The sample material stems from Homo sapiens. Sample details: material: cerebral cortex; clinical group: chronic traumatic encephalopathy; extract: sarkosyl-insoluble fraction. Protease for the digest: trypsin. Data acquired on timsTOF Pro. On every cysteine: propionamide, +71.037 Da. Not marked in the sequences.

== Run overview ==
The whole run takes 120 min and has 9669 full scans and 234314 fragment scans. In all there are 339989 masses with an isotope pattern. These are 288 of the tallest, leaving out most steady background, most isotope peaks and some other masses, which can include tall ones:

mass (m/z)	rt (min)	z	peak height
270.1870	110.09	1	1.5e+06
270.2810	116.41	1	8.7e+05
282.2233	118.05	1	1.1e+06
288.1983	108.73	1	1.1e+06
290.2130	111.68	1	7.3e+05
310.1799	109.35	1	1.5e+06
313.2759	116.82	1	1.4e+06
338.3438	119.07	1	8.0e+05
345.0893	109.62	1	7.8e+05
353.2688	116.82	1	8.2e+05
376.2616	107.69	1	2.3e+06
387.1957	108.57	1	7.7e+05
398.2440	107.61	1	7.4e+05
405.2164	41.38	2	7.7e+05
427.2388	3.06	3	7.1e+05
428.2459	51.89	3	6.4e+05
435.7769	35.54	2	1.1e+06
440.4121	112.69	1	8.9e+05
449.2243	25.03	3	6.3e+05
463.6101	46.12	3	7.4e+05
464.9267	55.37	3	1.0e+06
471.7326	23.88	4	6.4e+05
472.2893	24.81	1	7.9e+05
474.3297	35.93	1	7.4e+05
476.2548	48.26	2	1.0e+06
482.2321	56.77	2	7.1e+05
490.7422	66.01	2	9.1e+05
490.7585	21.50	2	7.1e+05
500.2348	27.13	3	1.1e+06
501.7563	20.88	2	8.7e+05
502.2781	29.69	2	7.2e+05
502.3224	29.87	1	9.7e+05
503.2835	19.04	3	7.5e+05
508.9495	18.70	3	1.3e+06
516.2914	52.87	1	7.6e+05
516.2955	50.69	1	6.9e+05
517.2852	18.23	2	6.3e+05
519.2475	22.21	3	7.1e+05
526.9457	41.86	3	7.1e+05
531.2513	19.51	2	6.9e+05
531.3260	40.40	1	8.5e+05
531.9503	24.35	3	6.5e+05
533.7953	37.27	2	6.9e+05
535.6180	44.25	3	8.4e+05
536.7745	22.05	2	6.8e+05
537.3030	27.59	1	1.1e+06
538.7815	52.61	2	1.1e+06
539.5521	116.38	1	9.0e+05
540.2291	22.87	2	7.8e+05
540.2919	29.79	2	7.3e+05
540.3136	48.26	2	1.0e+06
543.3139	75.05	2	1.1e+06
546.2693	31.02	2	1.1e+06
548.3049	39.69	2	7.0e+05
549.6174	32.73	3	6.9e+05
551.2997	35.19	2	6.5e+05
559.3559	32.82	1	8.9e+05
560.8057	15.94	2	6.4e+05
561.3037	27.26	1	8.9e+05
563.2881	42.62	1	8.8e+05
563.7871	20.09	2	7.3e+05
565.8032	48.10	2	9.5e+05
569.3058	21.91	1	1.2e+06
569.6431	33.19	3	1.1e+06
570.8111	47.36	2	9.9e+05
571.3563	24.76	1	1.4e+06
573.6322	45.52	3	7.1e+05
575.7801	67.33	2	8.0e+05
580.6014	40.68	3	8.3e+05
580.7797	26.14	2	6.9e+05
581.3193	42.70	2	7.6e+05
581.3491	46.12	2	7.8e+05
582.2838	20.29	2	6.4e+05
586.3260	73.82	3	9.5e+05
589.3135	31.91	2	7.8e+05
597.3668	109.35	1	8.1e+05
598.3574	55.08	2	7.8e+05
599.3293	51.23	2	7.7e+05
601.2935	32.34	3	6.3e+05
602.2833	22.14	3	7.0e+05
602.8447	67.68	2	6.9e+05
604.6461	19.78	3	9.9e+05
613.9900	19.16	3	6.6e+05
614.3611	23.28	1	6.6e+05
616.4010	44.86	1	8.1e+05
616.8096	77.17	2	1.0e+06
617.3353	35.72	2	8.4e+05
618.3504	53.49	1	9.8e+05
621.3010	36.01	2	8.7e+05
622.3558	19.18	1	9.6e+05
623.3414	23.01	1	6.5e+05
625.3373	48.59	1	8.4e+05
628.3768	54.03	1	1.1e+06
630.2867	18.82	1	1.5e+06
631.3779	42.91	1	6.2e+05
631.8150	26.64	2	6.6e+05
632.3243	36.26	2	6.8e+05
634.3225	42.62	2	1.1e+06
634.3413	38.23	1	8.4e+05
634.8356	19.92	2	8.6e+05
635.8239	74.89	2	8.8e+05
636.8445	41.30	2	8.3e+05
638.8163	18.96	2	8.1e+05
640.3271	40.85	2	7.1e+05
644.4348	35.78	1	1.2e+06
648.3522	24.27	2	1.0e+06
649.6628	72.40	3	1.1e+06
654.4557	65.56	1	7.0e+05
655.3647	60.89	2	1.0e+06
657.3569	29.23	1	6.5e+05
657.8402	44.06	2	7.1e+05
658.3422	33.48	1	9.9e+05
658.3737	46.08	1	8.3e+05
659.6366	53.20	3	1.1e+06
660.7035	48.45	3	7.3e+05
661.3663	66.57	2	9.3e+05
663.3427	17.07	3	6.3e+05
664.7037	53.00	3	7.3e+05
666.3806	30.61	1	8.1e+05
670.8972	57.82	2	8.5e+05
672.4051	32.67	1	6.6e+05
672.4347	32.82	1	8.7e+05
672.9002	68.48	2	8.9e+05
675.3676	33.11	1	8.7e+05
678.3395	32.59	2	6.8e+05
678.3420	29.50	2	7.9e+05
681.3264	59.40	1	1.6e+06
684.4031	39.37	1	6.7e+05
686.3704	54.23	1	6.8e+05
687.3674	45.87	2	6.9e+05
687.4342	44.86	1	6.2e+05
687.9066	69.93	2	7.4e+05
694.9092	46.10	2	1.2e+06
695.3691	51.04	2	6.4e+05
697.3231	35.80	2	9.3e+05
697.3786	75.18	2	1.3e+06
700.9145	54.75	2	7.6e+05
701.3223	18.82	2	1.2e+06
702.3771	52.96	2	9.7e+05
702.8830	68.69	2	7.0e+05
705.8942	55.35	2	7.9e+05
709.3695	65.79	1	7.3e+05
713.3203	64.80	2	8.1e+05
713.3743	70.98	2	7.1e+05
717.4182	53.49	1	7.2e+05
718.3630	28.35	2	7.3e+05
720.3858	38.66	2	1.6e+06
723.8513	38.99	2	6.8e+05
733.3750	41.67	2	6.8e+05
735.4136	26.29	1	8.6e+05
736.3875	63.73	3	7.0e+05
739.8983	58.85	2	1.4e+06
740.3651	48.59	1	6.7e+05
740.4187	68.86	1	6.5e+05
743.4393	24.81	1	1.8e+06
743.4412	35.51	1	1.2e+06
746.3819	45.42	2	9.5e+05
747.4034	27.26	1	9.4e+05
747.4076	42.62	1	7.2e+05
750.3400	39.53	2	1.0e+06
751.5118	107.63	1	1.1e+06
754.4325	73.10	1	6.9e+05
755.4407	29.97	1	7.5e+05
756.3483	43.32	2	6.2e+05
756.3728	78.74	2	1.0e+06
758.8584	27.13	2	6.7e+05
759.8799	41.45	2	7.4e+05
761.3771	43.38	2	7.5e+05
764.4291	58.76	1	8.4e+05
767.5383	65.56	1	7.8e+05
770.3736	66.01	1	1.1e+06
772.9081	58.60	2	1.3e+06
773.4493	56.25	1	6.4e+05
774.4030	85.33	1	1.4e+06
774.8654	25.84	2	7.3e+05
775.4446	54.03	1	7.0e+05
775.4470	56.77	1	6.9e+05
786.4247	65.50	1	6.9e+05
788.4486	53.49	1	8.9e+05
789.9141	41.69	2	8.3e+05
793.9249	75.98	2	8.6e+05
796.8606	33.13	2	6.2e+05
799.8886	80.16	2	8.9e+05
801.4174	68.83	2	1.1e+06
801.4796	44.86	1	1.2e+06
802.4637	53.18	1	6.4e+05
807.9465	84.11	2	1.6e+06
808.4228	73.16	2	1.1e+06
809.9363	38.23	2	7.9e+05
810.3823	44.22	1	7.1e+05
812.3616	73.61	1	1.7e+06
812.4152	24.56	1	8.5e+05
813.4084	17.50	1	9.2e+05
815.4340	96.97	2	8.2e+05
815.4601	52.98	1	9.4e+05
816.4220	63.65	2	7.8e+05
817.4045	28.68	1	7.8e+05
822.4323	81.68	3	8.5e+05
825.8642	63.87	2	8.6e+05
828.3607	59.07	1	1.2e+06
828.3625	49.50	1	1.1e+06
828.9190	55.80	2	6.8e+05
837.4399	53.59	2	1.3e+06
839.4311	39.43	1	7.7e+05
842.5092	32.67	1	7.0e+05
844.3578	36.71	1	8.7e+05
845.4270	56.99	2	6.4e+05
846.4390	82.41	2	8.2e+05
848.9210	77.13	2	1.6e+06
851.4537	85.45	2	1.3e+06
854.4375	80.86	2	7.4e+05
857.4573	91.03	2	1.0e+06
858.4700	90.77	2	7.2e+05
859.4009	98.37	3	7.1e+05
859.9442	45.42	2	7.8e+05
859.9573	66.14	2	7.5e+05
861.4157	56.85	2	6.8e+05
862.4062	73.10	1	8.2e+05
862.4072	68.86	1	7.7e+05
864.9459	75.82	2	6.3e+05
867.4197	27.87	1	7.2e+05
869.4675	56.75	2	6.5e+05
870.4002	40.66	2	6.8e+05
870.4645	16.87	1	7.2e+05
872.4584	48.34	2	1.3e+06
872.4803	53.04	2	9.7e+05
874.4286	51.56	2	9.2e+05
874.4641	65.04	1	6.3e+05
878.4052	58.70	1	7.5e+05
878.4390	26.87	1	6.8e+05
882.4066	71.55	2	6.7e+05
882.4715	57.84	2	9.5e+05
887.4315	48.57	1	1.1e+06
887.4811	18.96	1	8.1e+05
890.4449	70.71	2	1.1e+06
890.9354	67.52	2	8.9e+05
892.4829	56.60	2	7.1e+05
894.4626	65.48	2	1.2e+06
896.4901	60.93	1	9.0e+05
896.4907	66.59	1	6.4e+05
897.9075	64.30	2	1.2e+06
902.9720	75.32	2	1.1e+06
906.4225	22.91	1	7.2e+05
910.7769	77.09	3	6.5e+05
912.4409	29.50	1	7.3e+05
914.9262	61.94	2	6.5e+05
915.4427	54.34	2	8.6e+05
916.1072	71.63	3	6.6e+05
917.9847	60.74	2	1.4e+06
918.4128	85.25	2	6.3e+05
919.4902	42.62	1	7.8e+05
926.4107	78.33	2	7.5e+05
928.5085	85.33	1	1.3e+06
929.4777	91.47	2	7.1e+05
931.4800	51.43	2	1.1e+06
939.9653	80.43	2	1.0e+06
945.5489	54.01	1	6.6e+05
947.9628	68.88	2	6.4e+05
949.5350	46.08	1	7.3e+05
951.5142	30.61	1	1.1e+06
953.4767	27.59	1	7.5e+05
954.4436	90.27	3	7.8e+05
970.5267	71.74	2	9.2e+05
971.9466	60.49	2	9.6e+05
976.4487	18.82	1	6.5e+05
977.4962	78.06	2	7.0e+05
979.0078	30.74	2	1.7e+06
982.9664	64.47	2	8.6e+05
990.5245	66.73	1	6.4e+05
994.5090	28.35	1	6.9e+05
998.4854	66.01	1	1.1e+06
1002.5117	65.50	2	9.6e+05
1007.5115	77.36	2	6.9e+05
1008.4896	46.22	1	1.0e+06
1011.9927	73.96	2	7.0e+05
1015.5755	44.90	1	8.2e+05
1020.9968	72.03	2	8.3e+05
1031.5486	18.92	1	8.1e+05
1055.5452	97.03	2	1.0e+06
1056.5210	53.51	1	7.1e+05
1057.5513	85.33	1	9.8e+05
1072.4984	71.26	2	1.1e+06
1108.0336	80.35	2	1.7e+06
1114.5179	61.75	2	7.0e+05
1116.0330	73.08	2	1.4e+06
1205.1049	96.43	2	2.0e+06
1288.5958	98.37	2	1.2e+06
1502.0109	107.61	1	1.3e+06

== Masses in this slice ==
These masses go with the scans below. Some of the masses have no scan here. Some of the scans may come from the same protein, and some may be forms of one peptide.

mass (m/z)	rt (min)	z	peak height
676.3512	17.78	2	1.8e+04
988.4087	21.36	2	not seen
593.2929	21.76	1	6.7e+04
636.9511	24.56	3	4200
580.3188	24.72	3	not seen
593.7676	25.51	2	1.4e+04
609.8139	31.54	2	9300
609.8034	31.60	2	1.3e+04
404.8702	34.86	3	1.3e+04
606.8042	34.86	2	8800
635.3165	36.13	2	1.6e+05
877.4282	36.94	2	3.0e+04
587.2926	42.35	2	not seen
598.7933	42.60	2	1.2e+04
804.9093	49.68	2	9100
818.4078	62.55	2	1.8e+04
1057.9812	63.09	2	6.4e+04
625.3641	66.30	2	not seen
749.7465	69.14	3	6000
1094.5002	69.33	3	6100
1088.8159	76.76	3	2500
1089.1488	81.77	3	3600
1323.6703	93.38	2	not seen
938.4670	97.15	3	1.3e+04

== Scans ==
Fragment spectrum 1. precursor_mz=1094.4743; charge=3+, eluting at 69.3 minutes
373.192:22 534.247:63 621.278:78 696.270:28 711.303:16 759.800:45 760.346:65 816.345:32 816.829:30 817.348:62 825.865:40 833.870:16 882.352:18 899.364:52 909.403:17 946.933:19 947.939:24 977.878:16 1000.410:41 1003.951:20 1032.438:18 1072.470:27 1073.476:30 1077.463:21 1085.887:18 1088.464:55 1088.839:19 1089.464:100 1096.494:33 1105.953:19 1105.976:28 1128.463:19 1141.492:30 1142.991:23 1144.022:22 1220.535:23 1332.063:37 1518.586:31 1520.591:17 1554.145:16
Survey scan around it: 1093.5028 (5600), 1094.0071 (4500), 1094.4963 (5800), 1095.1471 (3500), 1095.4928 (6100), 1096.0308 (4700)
Peak labels:
534.247 y4
621.278 y5
899.364 y7
1000.410 y8
1128.463 y9
1518.586 y12
759.800 y12++
816.345 y13++
1032.438 y26+++
909.403 b9
1072.470 b10
760.346 b14++
825.865 b15++
1003.951 b18++
1077.463 b19++
1141.492 b20++
1554.145 b27++
882.352 y7-NH3
817.348 b15-NH3++
1088.464 precursor-H2O+++
373.192 int MLQ
1073.476 b10 13C
Likeliest peptide: VSQGHN[+0.9840]GDLYFSNVMLQDM[+15.9949]QTDYSCNAR
Posterior probability: 0.85
Source protein: Neurofascin (NFASC, O94856)

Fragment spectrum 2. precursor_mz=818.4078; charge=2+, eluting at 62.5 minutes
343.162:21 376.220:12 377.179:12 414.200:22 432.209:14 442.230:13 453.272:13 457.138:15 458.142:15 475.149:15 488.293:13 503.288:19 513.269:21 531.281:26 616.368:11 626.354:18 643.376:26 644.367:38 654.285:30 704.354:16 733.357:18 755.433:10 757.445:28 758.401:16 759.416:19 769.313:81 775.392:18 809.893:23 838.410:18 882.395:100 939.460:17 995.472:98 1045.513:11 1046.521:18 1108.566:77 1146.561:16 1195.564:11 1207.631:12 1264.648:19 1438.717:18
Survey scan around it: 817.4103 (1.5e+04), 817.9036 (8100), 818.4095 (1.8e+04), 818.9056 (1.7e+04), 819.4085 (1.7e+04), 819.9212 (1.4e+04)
Peak labels:
704.354 y5
775.392 y6
1146.561 y10
343.162 b3
809.893 precursor-NH3++
Likeliest peptide: DQVFGSNLANLCQR
Posterior probability: 0.90
Source protein: Rho GTPase-activating protein 12 (ARHGAP12, Q8IWW6)

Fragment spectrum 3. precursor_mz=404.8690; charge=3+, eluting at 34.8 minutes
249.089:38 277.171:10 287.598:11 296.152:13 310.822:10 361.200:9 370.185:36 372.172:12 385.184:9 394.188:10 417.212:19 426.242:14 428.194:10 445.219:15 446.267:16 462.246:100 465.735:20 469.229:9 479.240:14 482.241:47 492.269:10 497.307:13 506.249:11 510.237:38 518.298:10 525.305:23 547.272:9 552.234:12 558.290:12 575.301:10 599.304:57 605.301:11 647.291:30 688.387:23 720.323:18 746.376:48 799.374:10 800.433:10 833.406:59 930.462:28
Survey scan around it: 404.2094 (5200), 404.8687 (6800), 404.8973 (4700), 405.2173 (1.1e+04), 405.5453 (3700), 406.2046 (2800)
Peak labels:
462.246 y3
599.304 y4
746.376 y5
833.406 y6
417.212 y6++
930.462 y7
465.735 y7++
469.229 b8++
445.219 y3-NH3
Likeliest peptide: NPAPSFHWTR
Posterior probability: 0.99
Source protein: Neurofascin (NFASC, O94856)

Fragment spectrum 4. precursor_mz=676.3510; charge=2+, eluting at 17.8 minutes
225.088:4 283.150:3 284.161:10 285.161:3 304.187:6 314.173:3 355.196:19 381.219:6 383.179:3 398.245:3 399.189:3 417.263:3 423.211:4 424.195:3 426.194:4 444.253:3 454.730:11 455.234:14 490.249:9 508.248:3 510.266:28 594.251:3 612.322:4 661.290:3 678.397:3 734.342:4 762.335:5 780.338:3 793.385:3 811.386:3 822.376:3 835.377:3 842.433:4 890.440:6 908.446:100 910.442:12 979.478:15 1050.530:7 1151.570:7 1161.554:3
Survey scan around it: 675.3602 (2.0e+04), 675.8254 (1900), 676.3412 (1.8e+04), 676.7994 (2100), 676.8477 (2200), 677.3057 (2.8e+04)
Peak labels:
510.266 y4
811.386 y7
908.446 y8
454.730 y8++
979.478 y9
490.249 y9++
1050.530 y10
1151.570 y11
444.253 b5
842.433 b9
793.385 y7-H2O
890.440 y8-H2O
284.161 b3-H2O
355.196 b4-H2O
399.189 int PAET
Likeliest peptide: SITAAPAETPHEK
Posterior probability: 0.99
Source protein: Serine/threonine-protein kinase SMG1 (SMG1, Q96Q15)

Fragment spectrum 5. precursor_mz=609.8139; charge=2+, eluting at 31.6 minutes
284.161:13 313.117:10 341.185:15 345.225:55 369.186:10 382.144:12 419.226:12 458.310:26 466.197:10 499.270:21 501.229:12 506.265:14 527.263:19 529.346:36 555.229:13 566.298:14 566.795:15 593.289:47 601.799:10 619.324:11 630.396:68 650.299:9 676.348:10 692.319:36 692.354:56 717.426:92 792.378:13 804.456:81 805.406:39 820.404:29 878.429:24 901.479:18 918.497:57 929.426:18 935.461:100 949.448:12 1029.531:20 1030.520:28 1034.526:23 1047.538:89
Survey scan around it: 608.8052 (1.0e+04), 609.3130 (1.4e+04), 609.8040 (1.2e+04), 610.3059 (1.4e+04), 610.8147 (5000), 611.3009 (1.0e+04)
Peak labels:
419.226 y4
506.265 y5
593.289 y6
692.354 y7
878.429 y8
935.461 y9
1034.526 y10
566.298 y11++
284.161 b3
341.185 b4
527.263 b5
499.270 a5
566.795 y11++ 13C
Likeliest peptide: SPVGWVSSSQGK
Posterior probability: 0.99
Source protein: Cdc42 effector protein 1 (CDC42EP1, Q00587)

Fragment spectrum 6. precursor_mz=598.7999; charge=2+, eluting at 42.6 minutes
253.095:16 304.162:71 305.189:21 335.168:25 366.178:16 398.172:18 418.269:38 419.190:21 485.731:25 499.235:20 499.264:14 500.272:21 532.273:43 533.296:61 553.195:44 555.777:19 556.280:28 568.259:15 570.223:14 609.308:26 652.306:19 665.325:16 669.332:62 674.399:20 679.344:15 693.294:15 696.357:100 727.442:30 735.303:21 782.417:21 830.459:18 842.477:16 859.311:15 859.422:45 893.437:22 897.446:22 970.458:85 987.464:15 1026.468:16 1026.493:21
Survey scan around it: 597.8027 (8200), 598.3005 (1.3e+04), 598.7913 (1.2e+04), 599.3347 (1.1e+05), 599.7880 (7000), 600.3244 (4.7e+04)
Peak labels:
304.162 y2
419.190 y3
532.273 y4
669.332 y5
335.168 y5++
782.417 y6
897.446 y7
1026.493 y8
665.325 b6
893.437 b8
652.306 y5-NH3
366.178 int DLH
Likeliest peptide: GLEDLHLDER
Posterior probability: 0.99
Source protein: Serine/threonine-protein kinase SMG1 (SMG1, Q96Q15)

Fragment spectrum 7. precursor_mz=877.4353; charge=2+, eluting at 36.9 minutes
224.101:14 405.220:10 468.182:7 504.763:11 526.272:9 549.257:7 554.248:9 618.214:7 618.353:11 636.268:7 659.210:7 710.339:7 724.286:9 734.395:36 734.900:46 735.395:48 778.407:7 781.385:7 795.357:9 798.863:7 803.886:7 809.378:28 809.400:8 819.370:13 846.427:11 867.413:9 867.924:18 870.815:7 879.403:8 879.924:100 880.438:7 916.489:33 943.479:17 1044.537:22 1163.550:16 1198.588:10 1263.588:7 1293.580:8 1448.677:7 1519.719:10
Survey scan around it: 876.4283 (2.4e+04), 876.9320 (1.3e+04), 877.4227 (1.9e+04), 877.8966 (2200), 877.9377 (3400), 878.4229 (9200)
Peak labels:
618.353 y6
916.489 y9
1044.537 y10
1293.580 b14
819.370 b9-H2O
867.924 precursor-H2O++
Likeliest peptide: GGSSSYGLQPSNSAVVSR with an M+1 precursor
Posterior probability: 0.60
Source protein: Serine/threonine-protein kinase SMG1 (SMG1, Q96Q15) (or a close relative), if the peptide is right

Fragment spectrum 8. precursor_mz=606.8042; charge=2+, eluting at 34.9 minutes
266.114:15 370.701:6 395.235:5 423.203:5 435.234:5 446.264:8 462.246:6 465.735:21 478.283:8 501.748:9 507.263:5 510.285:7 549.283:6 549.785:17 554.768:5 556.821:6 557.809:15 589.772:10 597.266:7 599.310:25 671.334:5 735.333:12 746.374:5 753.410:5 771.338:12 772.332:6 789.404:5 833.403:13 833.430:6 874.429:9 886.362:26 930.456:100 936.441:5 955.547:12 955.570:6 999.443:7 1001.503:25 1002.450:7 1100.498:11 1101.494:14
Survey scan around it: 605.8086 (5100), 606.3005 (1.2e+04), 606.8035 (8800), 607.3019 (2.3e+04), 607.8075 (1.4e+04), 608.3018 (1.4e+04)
The same neutral mass as scan 3, in a different charge state and at about the same time. Shared peaks include scan 3's y3, y4, y5, y6, y7 and y7++.
Peak labels:
462.246 y3
599.310 y4
746.374 y5
833.403 y6
930.456 y7
465.735 y7++
1001.503 y8
549.785 y9++
266.114 b3-NH3
597.266 b6-NH3
Likeliest peptide: NPAPSFHWTR
Posterior probability: 0.99
Source protein: Neurofascin (NFASC, O94856)

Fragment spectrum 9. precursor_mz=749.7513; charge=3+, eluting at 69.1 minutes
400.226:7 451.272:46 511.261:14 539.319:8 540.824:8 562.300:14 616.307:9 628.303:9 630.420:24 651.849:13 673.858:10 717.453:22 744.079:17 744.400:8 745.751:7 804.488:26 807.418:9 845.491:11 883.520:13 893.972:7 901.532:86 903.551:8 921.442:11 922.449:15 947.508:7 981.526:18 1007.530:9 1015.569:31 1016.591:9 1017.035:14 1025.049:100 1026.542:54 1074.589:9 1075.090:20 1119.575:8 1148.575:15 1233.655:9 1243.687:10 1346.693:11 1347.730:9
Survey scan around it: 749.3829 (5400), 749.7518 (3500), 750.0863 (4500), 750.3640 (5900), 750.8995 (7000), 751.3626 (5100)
Peak labels:
630.420 y6
717.453 y7
804.488 y8
901.532 y9
451.272 y9++
1015.569 y10
1243.687 y12
845.491 y16++
981.526 y19++
1025.049 y20++
1074.589 y21++
400.226 b4
1119.575 b11
1346.693 b13
673.858 b13++
883.520 y9-H2O
744.079 precursor-NH3+++
562.300 int PHLVD
1075.090 y21++ 13C
Likeliest peptide: VVSNSAPHLVDINPSSGLLVTK
Posterior probability: 0.99
Source protein: Protocadherin-19 (PCDH19, Q8TAB3)

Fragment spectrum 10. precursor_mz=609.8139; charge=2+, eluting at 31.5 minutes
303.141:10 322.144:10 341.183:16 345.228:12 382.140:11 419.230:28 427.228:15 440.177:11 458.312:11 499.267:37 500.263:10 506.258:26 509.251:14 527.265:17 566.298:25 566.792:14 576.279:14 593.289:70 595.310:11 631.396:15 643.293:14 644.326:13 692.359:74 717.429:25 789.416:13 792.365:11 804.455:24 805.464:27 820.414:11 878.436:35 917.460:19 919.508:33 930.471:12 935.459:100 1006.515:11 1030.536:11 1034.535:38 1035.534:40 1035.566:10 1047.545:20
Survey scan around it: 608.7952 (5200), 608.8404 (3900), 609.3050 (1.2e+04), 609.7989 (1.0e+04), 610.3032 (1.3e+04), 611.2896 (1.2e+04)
The same precursor as scan 5 and at about the same time. The peaks in common include scan 5's y4, y5, y6, y7, y8, y9, y10 and y11++.
Peak labels:
419.230 y4
506.258 y5
593.289 y6
692.359 y7
878.436 y8
935.459 y9
1034.535 y10
566.298 y11++
341.183 b4
527.265 b5
917.460 y9-H2O
509.251 b5-H2O
499.267 a5
1035.534 y10 13C
Likeliest peptide: SPVGWVSSSQGK
Posterior probability: 0.99
Source protein: Cdc42 effector protein 1 (CDC42EP1, Q00587)

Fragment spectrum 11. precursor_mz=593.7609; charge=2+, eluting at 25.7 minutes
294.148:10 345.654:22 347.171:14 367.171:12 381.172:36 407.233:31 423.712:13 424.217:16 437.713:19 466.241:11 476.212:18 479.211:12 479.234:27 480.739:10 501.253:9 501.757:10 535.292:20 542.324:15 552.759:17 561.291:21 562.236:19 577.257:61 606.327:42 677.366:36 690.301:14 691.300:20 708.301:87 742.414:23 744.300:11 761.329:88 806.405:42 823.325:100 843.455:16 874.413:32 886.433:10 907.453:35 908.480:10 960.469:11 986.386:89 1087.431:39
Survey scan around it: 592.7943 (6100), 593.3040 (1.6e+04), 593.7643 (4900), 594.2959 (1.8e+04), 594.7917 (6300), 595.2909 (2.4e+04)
Peak labels:
347.171 y3
476.212 y4
577.257 y5
708.301 y6
823.325 y7
986.386 y8
1087.431 y9
479.211 b4
690.301 y6-H2O
345.654 y6-H2O++
Likeliest peptide: VTYDMTEGDR
Posterior probability: 0.99
Source protein: Protocadherin-19 (PCDH19, Q8TAB3)

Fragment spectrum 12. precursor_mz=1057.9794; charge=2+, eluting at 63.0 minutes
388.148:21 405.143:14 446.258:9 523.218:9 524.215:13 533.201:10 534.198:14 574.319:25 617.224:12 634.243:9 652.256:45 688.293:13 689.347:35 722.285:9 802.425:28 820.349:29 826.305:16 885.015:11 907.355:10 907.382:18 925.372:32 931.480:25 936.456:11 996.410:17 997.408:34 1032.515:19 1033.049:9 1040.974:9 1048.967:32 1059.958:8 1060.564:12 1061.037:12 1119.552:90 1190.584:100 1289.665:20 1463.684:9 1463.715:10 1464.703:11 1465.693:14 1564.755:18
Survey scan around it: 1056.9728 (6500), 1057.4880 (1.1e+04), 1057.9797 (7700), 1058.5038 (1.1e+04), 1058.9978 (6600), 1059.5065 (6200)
Peak labels:
446.258 y4
574.319 y5
689.347 y6
802.425 y7
931.480 y8
1032.515 y9
1119.552 y10
1190.584 y11
1289.665 y12
1463.715 y13
1564.755 y14
936.456 y17++
388.148 b4
652.256 b6
826.305 b7
925.372 b8
996.410 b9
533.201 b5-H2O
634.243 b6-H2O
907.355 b8-H2O
1048.967 precursor-H2O++
Likeliest peptide: DQGSYTCVASTELDQDLAK
Posterior probability: 0.99
Source protein: Neurofascin (NFASC, O94856)

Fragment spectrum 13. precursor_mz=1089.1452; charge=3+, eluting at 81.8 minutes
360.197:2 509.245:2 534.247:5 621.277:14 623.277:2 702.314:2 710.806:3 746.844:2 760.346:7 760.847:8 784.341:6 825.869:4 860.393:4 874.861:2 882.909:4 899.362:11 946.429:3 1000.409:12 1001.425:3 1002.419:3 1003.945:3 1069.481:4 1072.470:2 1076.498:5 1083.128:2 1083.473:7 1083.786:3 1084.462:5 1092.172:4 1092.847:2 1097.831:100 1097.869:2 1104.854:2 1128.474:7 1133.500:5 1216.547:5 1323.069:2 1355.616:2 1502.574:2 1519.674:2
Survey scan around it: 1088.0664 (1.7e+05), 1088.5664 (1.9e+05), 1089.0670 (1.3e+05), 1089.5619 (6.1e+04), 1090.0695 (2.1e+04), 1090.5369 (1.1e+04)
Compared with scan 1, this peptide measures about 15.99 Da lighter. Recurring here: that scan's b14++, b15++, b18++, y4, y5, y7, y8 and y9. Shifted by that mass, divided by the ion's charge: that scan's b19++ to 1069.481, b20++ to 1133.500, y12 to 1502.574.
Peak labels:
360.197 y3
534.247 y4
621.277 y5
784.341 y6
899.362 y7
1000.409 y8
1128.474 y9
1502.574 y12
509.245 b5
1072.470 b10
710.806 b13++
1519.674 b14
760.346 b14++
825.869 b15++
946.429 b17++
1003.945 b18++
1069.481 b19++
1133.500 b20++
1323.069 b23++
1083.128 precursor-H2O+++
1083.473 precursor-NH3+++
760.847 b14++ 13C
Likeliest peptide: VSQGHN[+0.9840]GDLYFSNVMLQDMQTDYSCNAR
Posterior probability: 0.80
Source protein: Neurofascin (NFASC, O94856), if the peptide is right

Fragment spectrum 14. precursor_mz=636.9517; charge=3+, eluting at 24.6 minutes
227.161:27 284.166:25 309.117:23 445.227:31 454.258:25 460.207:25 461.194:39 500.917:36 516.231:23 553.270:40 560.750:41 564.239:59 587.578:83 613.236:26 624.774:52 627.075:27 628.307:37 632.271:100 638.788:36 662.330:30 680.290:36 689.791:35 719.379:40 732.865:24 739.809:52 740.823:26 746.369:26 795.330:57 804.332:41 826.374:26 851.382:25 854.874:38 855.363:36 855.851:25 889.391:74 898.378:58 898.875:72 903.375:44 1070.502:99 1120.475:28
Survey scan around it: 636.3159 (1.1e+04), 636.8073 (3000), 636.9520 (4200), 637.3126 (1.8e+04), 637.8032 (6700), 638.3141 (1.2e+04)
Peak labels:
632.271 y4
889.391 y7
624.774 y10++
739.809 y12++
804.332 y13++
854.874 y14++
898.378 y15++
680.290 y11-H2O++
795.330 y13-H2O++
898.875 y15++ 13C
Likeliest peptide: ISTETEETEGSLHCCK
Posterior probability: 0.90
Source protein: Ubiquitin carboxyl-terminal hydrolase 15 (USP15, Q9Y4E8)

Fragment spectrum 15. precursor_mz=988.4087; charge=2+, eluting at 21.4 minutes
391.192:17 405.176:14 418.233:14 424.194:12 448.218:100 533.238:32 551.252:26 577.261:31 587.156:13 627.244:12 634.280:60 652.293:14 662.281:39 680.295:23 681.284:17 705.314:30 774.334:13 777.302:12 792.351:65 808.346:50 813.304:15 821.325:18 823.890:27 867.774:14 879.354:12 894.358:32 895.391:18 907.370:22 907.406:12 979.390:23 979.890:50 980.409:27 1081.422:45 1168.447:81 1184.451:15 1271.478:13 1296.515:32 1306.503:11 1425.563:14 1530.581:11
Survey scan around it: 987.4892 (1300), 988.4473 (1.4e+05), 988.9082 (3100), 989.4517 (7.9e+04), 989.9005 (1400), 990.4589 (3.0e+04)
Peak labels:
391.192 y3
448.218 y4
577.261 y5
634.280 y6
705.314 y7
792.351 y8
907.370 y9
1081.422 y10
1168.447 y11
1296.515 y12
1425.563 y13
777.302 y14++
894.358 y16++
551.252 b5
680.295 b6
808.346 b7
895.391 b8
1184.451 b10
1271.478 b11
774.334 y8-H2O
405.176 b4-H2O
533.238 b5-H2O
662.281 b6-H2O
652.293 a6
979.390 precursor-H2O++
979.890 precursor-NH3++
Likeliest peptide: TSFSQEQSCDSAGEGSER
Posterior probability: 0.99
Source protein: Rho GTPase-activating protein 12 (ARHGAP12, Q8IWW6)

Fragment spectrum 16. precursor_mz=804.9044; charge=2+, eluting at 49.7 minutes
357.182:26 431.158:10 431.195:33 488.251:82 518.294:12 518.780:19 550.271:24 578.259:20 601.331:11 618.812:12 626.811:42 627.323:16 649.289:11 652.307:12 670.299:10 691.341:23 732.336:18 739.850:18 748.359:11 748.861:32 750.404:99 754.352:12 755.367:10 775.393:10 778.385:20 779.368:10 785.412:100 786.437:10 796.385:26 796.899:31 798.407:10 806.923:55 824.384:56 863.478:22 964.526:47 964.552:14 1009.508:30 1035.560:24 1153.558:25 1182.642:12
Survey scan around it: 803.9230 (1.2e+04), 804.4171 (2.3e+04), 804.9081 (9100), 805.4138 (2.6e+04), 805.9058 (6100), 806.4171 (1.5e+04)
Peak labels:
488.251 y4
601.331 y5
785.412 y7
1009.508 y9
1153.558 y11
626.811 y12++
691.341 y13++
748.359 y14++
357.182 b3
824.384 b8
739.850 y14-NH3++
670.299 b7-NH3
796.385 precursor-NH3++
Likeliest peptide: INEVGSSHPSLPSER
Posterior probability: 0.99
Source protein: Neurofascin (NFASC, O94856)

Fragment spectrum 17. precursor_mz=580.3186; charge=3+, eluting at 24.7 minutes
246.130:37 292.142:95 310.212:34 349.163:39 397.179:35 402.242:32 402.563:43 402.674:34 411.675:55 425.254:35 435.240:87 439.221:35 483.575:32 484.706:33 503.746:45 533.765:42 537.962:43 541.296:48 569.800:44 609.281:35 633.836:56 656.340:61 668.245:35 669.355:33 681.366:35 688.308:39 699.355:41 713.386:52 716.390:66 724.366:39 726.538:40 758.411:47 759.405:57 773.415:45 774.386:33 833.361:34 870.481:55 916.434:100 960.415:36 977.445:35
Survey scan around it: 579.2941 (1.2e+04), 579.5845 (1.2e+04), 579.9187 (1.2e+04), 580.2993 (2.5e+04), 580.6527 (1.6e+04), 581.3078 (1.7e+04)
Peak labels: none made
Likeliest peptide: unknown

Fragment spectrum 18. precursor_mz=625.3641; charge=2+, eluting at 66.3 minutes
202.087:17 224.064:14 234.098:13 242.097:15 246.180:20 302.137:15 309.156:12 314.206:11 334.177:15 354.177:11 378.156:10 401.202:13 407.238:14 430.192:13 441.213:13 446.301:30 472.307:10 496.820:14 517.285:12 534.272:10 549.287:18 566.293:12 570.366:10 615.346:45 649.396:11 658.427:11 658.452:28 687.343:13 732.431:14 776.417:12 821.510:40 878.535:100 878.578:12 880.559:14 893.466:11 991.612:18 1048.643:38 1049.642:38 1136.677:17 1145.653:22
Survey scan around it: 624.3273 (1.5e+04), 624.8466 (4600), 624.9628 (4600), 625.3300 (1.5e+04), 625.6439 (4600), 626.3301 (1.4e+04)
Peak labels:
246.180 y2
446.301 y4
658.452 y6
821.510 y7
878.535 y8
991.612 y9
1048.643 y10
354.177 b4-H2O
687.343 b7-H2O
314.206 int LVT
334.177 int IGY
1049.642 y10 13C
Likeliest peptide: NSGIGYLVTVVK
Posterior probability: 0.99
Source protein: Protocadherin-19 (PCDH19, Q8TAB3)

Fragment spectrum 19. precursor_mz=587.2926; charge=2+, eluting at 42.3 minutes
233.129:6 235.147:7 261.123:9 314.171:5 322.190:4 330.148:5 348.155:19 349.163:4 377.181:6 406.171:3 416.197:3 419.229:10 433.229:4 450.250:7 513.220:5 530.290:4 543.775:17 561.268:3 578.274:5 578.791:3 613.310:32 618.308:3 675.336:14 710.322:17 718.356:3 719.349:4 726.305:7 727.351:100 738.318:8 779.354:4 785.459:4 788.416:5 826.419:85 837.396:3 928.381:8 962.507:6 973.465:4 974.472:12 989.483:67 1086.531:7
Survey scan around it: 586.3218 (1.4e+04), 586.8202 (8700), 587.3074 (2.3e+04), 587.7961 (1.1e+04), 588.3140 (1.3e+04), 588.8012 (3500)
Peak labels:
322.190 y2
450.250 y3
613.310 y4
727.351 y5
826.419 y6
989.483 y7
1086.531 y8
543.775 y8++
348.155 b3
561.268 b5
710.322 y5-NH3
330.148 b3-H2O
578.274 precursor-H2O++
233.129 int PY-CO
261.123 int PY
377.181 int YVN
406.171 int NYQ
Likeliest peptide: SPYVNYQFR
Posterior probability: 0.99
Source protein: Neurofascin (NFASC, O94856)

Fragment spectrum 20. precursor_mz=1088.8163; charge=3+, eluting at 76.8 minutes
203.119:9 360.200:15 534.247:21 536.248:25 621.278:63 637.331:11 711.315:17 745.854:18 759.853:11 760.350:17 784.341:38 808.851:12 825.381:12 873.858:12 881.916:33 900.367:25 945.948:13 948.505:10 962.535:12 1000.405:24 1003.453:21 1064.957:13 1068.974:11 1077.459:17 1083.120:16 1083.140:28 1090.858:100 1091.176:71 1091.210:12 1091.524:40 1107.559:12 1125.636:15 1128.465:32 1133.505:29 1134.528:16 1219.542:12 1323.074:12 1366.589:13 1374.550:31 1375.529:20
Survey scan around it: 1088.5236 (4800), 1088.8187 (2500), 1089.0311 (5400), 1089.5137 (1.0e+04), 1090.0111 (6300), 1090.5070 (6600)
Against scan 1, the neutral mass is about 16.97 Da lighter. The peaks in common include scan 1's y4, y5, y8 and y9. Moved by the same mass, divided by the ion's charge: that scan's b19++ to 1068.974.
Peak labels:
360.200 y3
534.247 y4
621.278 y5
784.341 y6
1000.405 y8
1128.465 y9
1374.550 y11
873.858 y14++
536.248 b10++
759.853 b14++
825.381 b15++
881.916 b16++
945.948 b17++
1003.453 b18++
1068.974 b19++
1083.140 precursor-NH3+++
760.350 b14++ 13C
Likeliest peptide: VSQGHNGDLYFSNVMLQDMQTDYSCNAR
Posterior probability: 0.90
Source protein: Neurofascin (NFASC, O94856)

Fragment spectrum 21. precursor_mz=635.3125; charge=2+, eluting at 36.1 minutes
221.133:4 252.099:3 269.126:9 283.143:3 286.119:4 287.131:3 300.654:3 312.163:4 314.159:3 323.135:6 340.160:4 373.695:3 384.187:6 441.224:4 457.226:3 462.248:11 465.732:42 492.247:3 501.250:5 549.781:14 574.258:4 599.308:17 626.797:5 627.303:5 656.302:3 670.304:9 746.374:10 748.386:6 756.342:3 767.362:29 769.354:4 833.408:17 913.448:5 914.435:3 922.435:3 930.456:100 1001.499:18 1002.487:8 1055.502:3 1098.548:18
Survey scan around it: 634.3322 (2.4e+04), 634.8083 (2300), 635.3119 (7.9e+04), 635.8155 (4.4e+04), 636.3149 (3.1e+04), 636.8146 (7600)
Compared with scan 8, the neutral mass is about 57.02 Da heavier. Recurring here: scan 8's y3, y4, y5, y6, y7, y7++, y8 and y9++.
Peak labels:
462.248 y3
599.308 y4
746.374 y5
373.695 y5++
833.408 y6
930.456 y7
465.732 y7++
1001.499 y8
501.250 y8++
1098.548 y9
549.781 y9++
269.126 b3
340.160 b4
913.448 y7-NH3
457.226 y7-NH3++
492.247 y8-H2O++
252.099 b3-NH3
323.135 b4-NH3
626.797 precursor-NH3++
283.143 int NPA
627.303 precursor-NH3++ 13C
Likeliest peptide: GNPAPSFHWTR
Posterior probability: 0.99
Source protein: Neurofascin (NFASC, O94856)

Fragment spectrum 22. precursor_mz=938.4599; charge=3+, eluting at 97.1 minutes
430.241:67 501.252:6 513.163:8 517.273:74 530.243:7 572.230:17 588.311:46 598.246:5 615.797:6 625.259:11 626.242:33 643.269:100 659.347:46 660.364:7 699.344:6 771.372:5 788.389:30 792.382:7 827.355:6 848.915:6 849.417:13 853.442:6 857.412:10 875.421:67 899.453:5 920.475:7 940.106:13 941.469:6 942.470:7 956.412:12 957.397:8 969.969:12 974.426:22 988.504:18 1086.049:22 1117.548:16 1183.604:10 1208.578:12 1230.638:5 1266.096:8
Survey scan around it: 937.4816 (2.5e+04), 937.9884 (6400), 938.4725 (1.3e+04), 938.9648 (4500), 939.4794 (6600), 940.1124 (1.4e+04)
Peak labels:
430.241 y4
517.273 y5
588.311 y6
659.347 y7
788.389 y8
875.421 y9
988.504 y10
1117.548 y11
1230.638 y12
920.475 y18++
1086.049 y21++
572.230 b5
643.269 b6
827.355 b8
974.426 b9
857.412 y9-H2O
625.259 b6-H2O
626.242 b6-NH3
956.412 b9-H2O
957.397 b9-NH3
Likeliest peptide: DLNDNAPSFPAAQIELEISEAASPGTR
Posterior probability: 0.99
Source protein: Protocadherin-19 (PCDH19, Q8TAB3)

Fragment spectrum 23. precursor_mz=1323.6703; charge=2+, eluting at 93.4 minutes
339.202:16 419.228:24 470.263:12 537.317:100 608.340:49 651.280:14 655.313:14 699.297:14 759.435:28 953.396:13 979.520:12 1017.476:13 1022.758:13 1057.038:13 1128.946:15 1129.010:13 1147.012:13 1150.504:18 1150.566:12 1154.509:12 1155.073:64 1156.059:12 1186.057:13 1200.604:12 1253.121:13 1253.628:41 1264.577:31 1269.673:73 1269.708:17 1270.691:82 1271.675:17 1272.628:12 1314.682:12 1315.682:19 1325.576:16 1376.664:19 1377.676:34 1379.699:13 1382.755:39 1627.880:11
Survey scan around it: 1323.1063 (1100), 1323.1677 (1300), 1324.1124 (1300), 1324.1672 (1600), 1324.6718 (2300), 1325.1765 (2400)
Peak labels:
419.228 y5
759.435 y8
1269.673 y13
1382.755 y14
1200.604 y22++
651.280 b5
1264.577 b10
1377.676 b11
1314.682 precursor-H2O++
Likeliest peptide: FVECTEQ[+0.9840]LELLPGENINLLAGGSK
Posterior probability: 0.50
Could also be: FVECTEQLELLPGENINLLAGGSK with an M+1 precursor - 0.15
Either deamidation, or the instrument picked a heavier isotope.
Source protein: Serine/threonine-protein kinase SMG1 (SMG1, Q96Q15), if the peptide is right

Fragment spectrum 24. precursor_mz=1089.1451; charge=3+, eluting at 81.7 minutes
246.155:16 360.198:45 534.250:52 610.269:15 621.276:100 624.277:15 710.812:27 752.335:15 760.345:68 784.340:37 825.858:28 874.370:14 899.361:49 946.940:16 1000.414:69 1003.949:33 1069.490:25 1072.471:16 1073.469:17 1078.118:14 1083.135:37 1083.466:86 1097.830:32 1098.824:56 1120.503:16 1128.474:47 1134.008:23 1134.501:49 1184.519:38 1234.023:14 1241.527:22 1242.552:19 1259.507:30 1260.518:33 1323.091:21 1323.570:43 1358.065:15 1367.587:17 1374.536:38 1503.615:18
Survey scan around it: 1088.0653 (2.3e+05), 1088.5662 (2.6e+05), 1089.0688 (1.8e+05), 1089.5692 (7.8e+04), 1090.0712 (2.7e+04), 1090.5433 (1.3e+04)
Against scan 20, this peptide measures about 0.99 Da heavier. The peaks in common include scan 20's y3, y4, y5, y6, y8, y9 and y11. Moved by the same mass, divided by the ion's charge: that scan's b14++ to 760.345, b15++ to 825.858, b18++ to 1003.949, b19++ to 1069.490.
Peak labels:
246.155 y2
360.198 y3
534.250 y4
621.276 y5
784.340 y6
899.361 y7
1000.414 y8
1128.474 y9
1259.507 y10
1374.536 y11
624.277 b6
1072.471 b10
610.269 b11++
710.812 b13++
760.345 b14++
825.858 b15++
1003.949 b18++
1069.490 b19++
1241.527 b22++
1323.091 b23++
1358.065 b24-NH3++
1083.135 precursor-H2O+++
1083.466 precursor-NH3+++
1073.469 b10 13C
1260.518 y10 13C
Likeliest peptide: VSQGHN[+0.9840]GDLYFSNVMLQDMQTDYSCNAR
Posterior probability: 0.90
Source protein: Neurofascin (NFASC, O94856)

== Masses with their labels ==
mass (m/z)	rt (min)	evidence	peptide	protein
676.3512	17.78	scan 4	SITAAPAETPHEK	SMG1
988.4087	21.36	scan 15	TSFSQEQSCDSAGEGSER	ARHGAP12
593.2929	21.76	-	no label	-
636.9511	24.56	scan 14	ISTETEETEGSLHCCK	USP15
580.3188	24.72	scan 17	no label	-
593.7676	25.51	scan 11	VTYDMTEGDR	PCDH19
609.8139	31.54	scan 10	SPVGWVSSSQGK	CDC42EP1
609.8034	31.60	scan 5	SPVGWVSSSQGK	CDC42EP1
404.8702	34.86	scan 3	NPAPSFHWTR	NFASC
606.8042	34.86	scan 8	NPAPSFHWTR	NFASC
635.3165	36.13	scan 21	GNPAPSFHWTR	NFASC
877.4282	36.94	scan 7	GGSSSYGLQPSNSAVVSR with an M+1 precursor (uncertain)	SMG1 (or a close relative), if the peptide is right
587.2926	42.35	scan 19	SPYVNYQFR	NFASC
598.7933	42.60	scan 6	GLEDLHLDER	SMG1
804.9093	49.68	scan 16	INEVGSSHPSLPSER	NFASC
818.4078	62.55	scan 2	DQVFGSNLANLCQR	ARHGAP12
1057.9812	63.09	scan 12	DQGSYTCVASTELDQDLAK	NFASC
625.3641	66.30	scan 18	NSGIGYLVTVVK	PCDH19
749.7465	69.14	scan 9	VVSNSAPHLVDINPSSGLLVTK	PCDH19
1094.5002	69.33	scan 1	VSQGHN[+0.9840]GDLYFSNVMLQDM[+15.9949]QTDYSCNAR	NFASC
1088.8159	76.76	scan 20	VSQGHNGDLYFSNVMLQDMQTDYSCNAR	NFASC
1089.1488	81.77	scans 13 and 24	VSQGHN[+0.9840]GDLYFSNVMLQDMQTDYSCNAR	NFASC
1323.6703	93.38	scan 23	FVECTEQ[+0.9840]LELLPGENINLLAGGSK (uncertain)	SMG1, if the peptide is right
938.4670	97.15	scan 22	DLNDNAPSFPAAQIELEISEAASPGTR	PCDH19

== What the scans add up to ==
- Scans 1, 3, 8, 12, 16, 19, 20, 21 and 24: 6 peptides of Neurofascin (NFASC, O94856). These scans cover residues 67-77, 189-216, 586-604, 693-701 and 705-719 of its 1347 residues. Scan 13 may belong here too.
- Scans 2 and 15: 2 peptides of Rho GTPase-activating protein 12 (ARHGAP12, Q8IWW6). These scans cover residues 191-208 and 651-664 of its 846 residues.
- Scans 4 and 6: 2 peptides of Serine/threonine-protein kinase SMG1 (SMG1, Q96Q15). These scans cover residues 2026-2038 and 2156-2165 of its 3661 residues. Scans 7 and 23 may belong here too.
- Scans 9, 11, 18 and 22: 4 peptides of Protocadherin-19 (PCDH19, Q8TAB3). These scans cover residues 63-84, 121-147, 580-591 and 603-612 of its 1148 residues.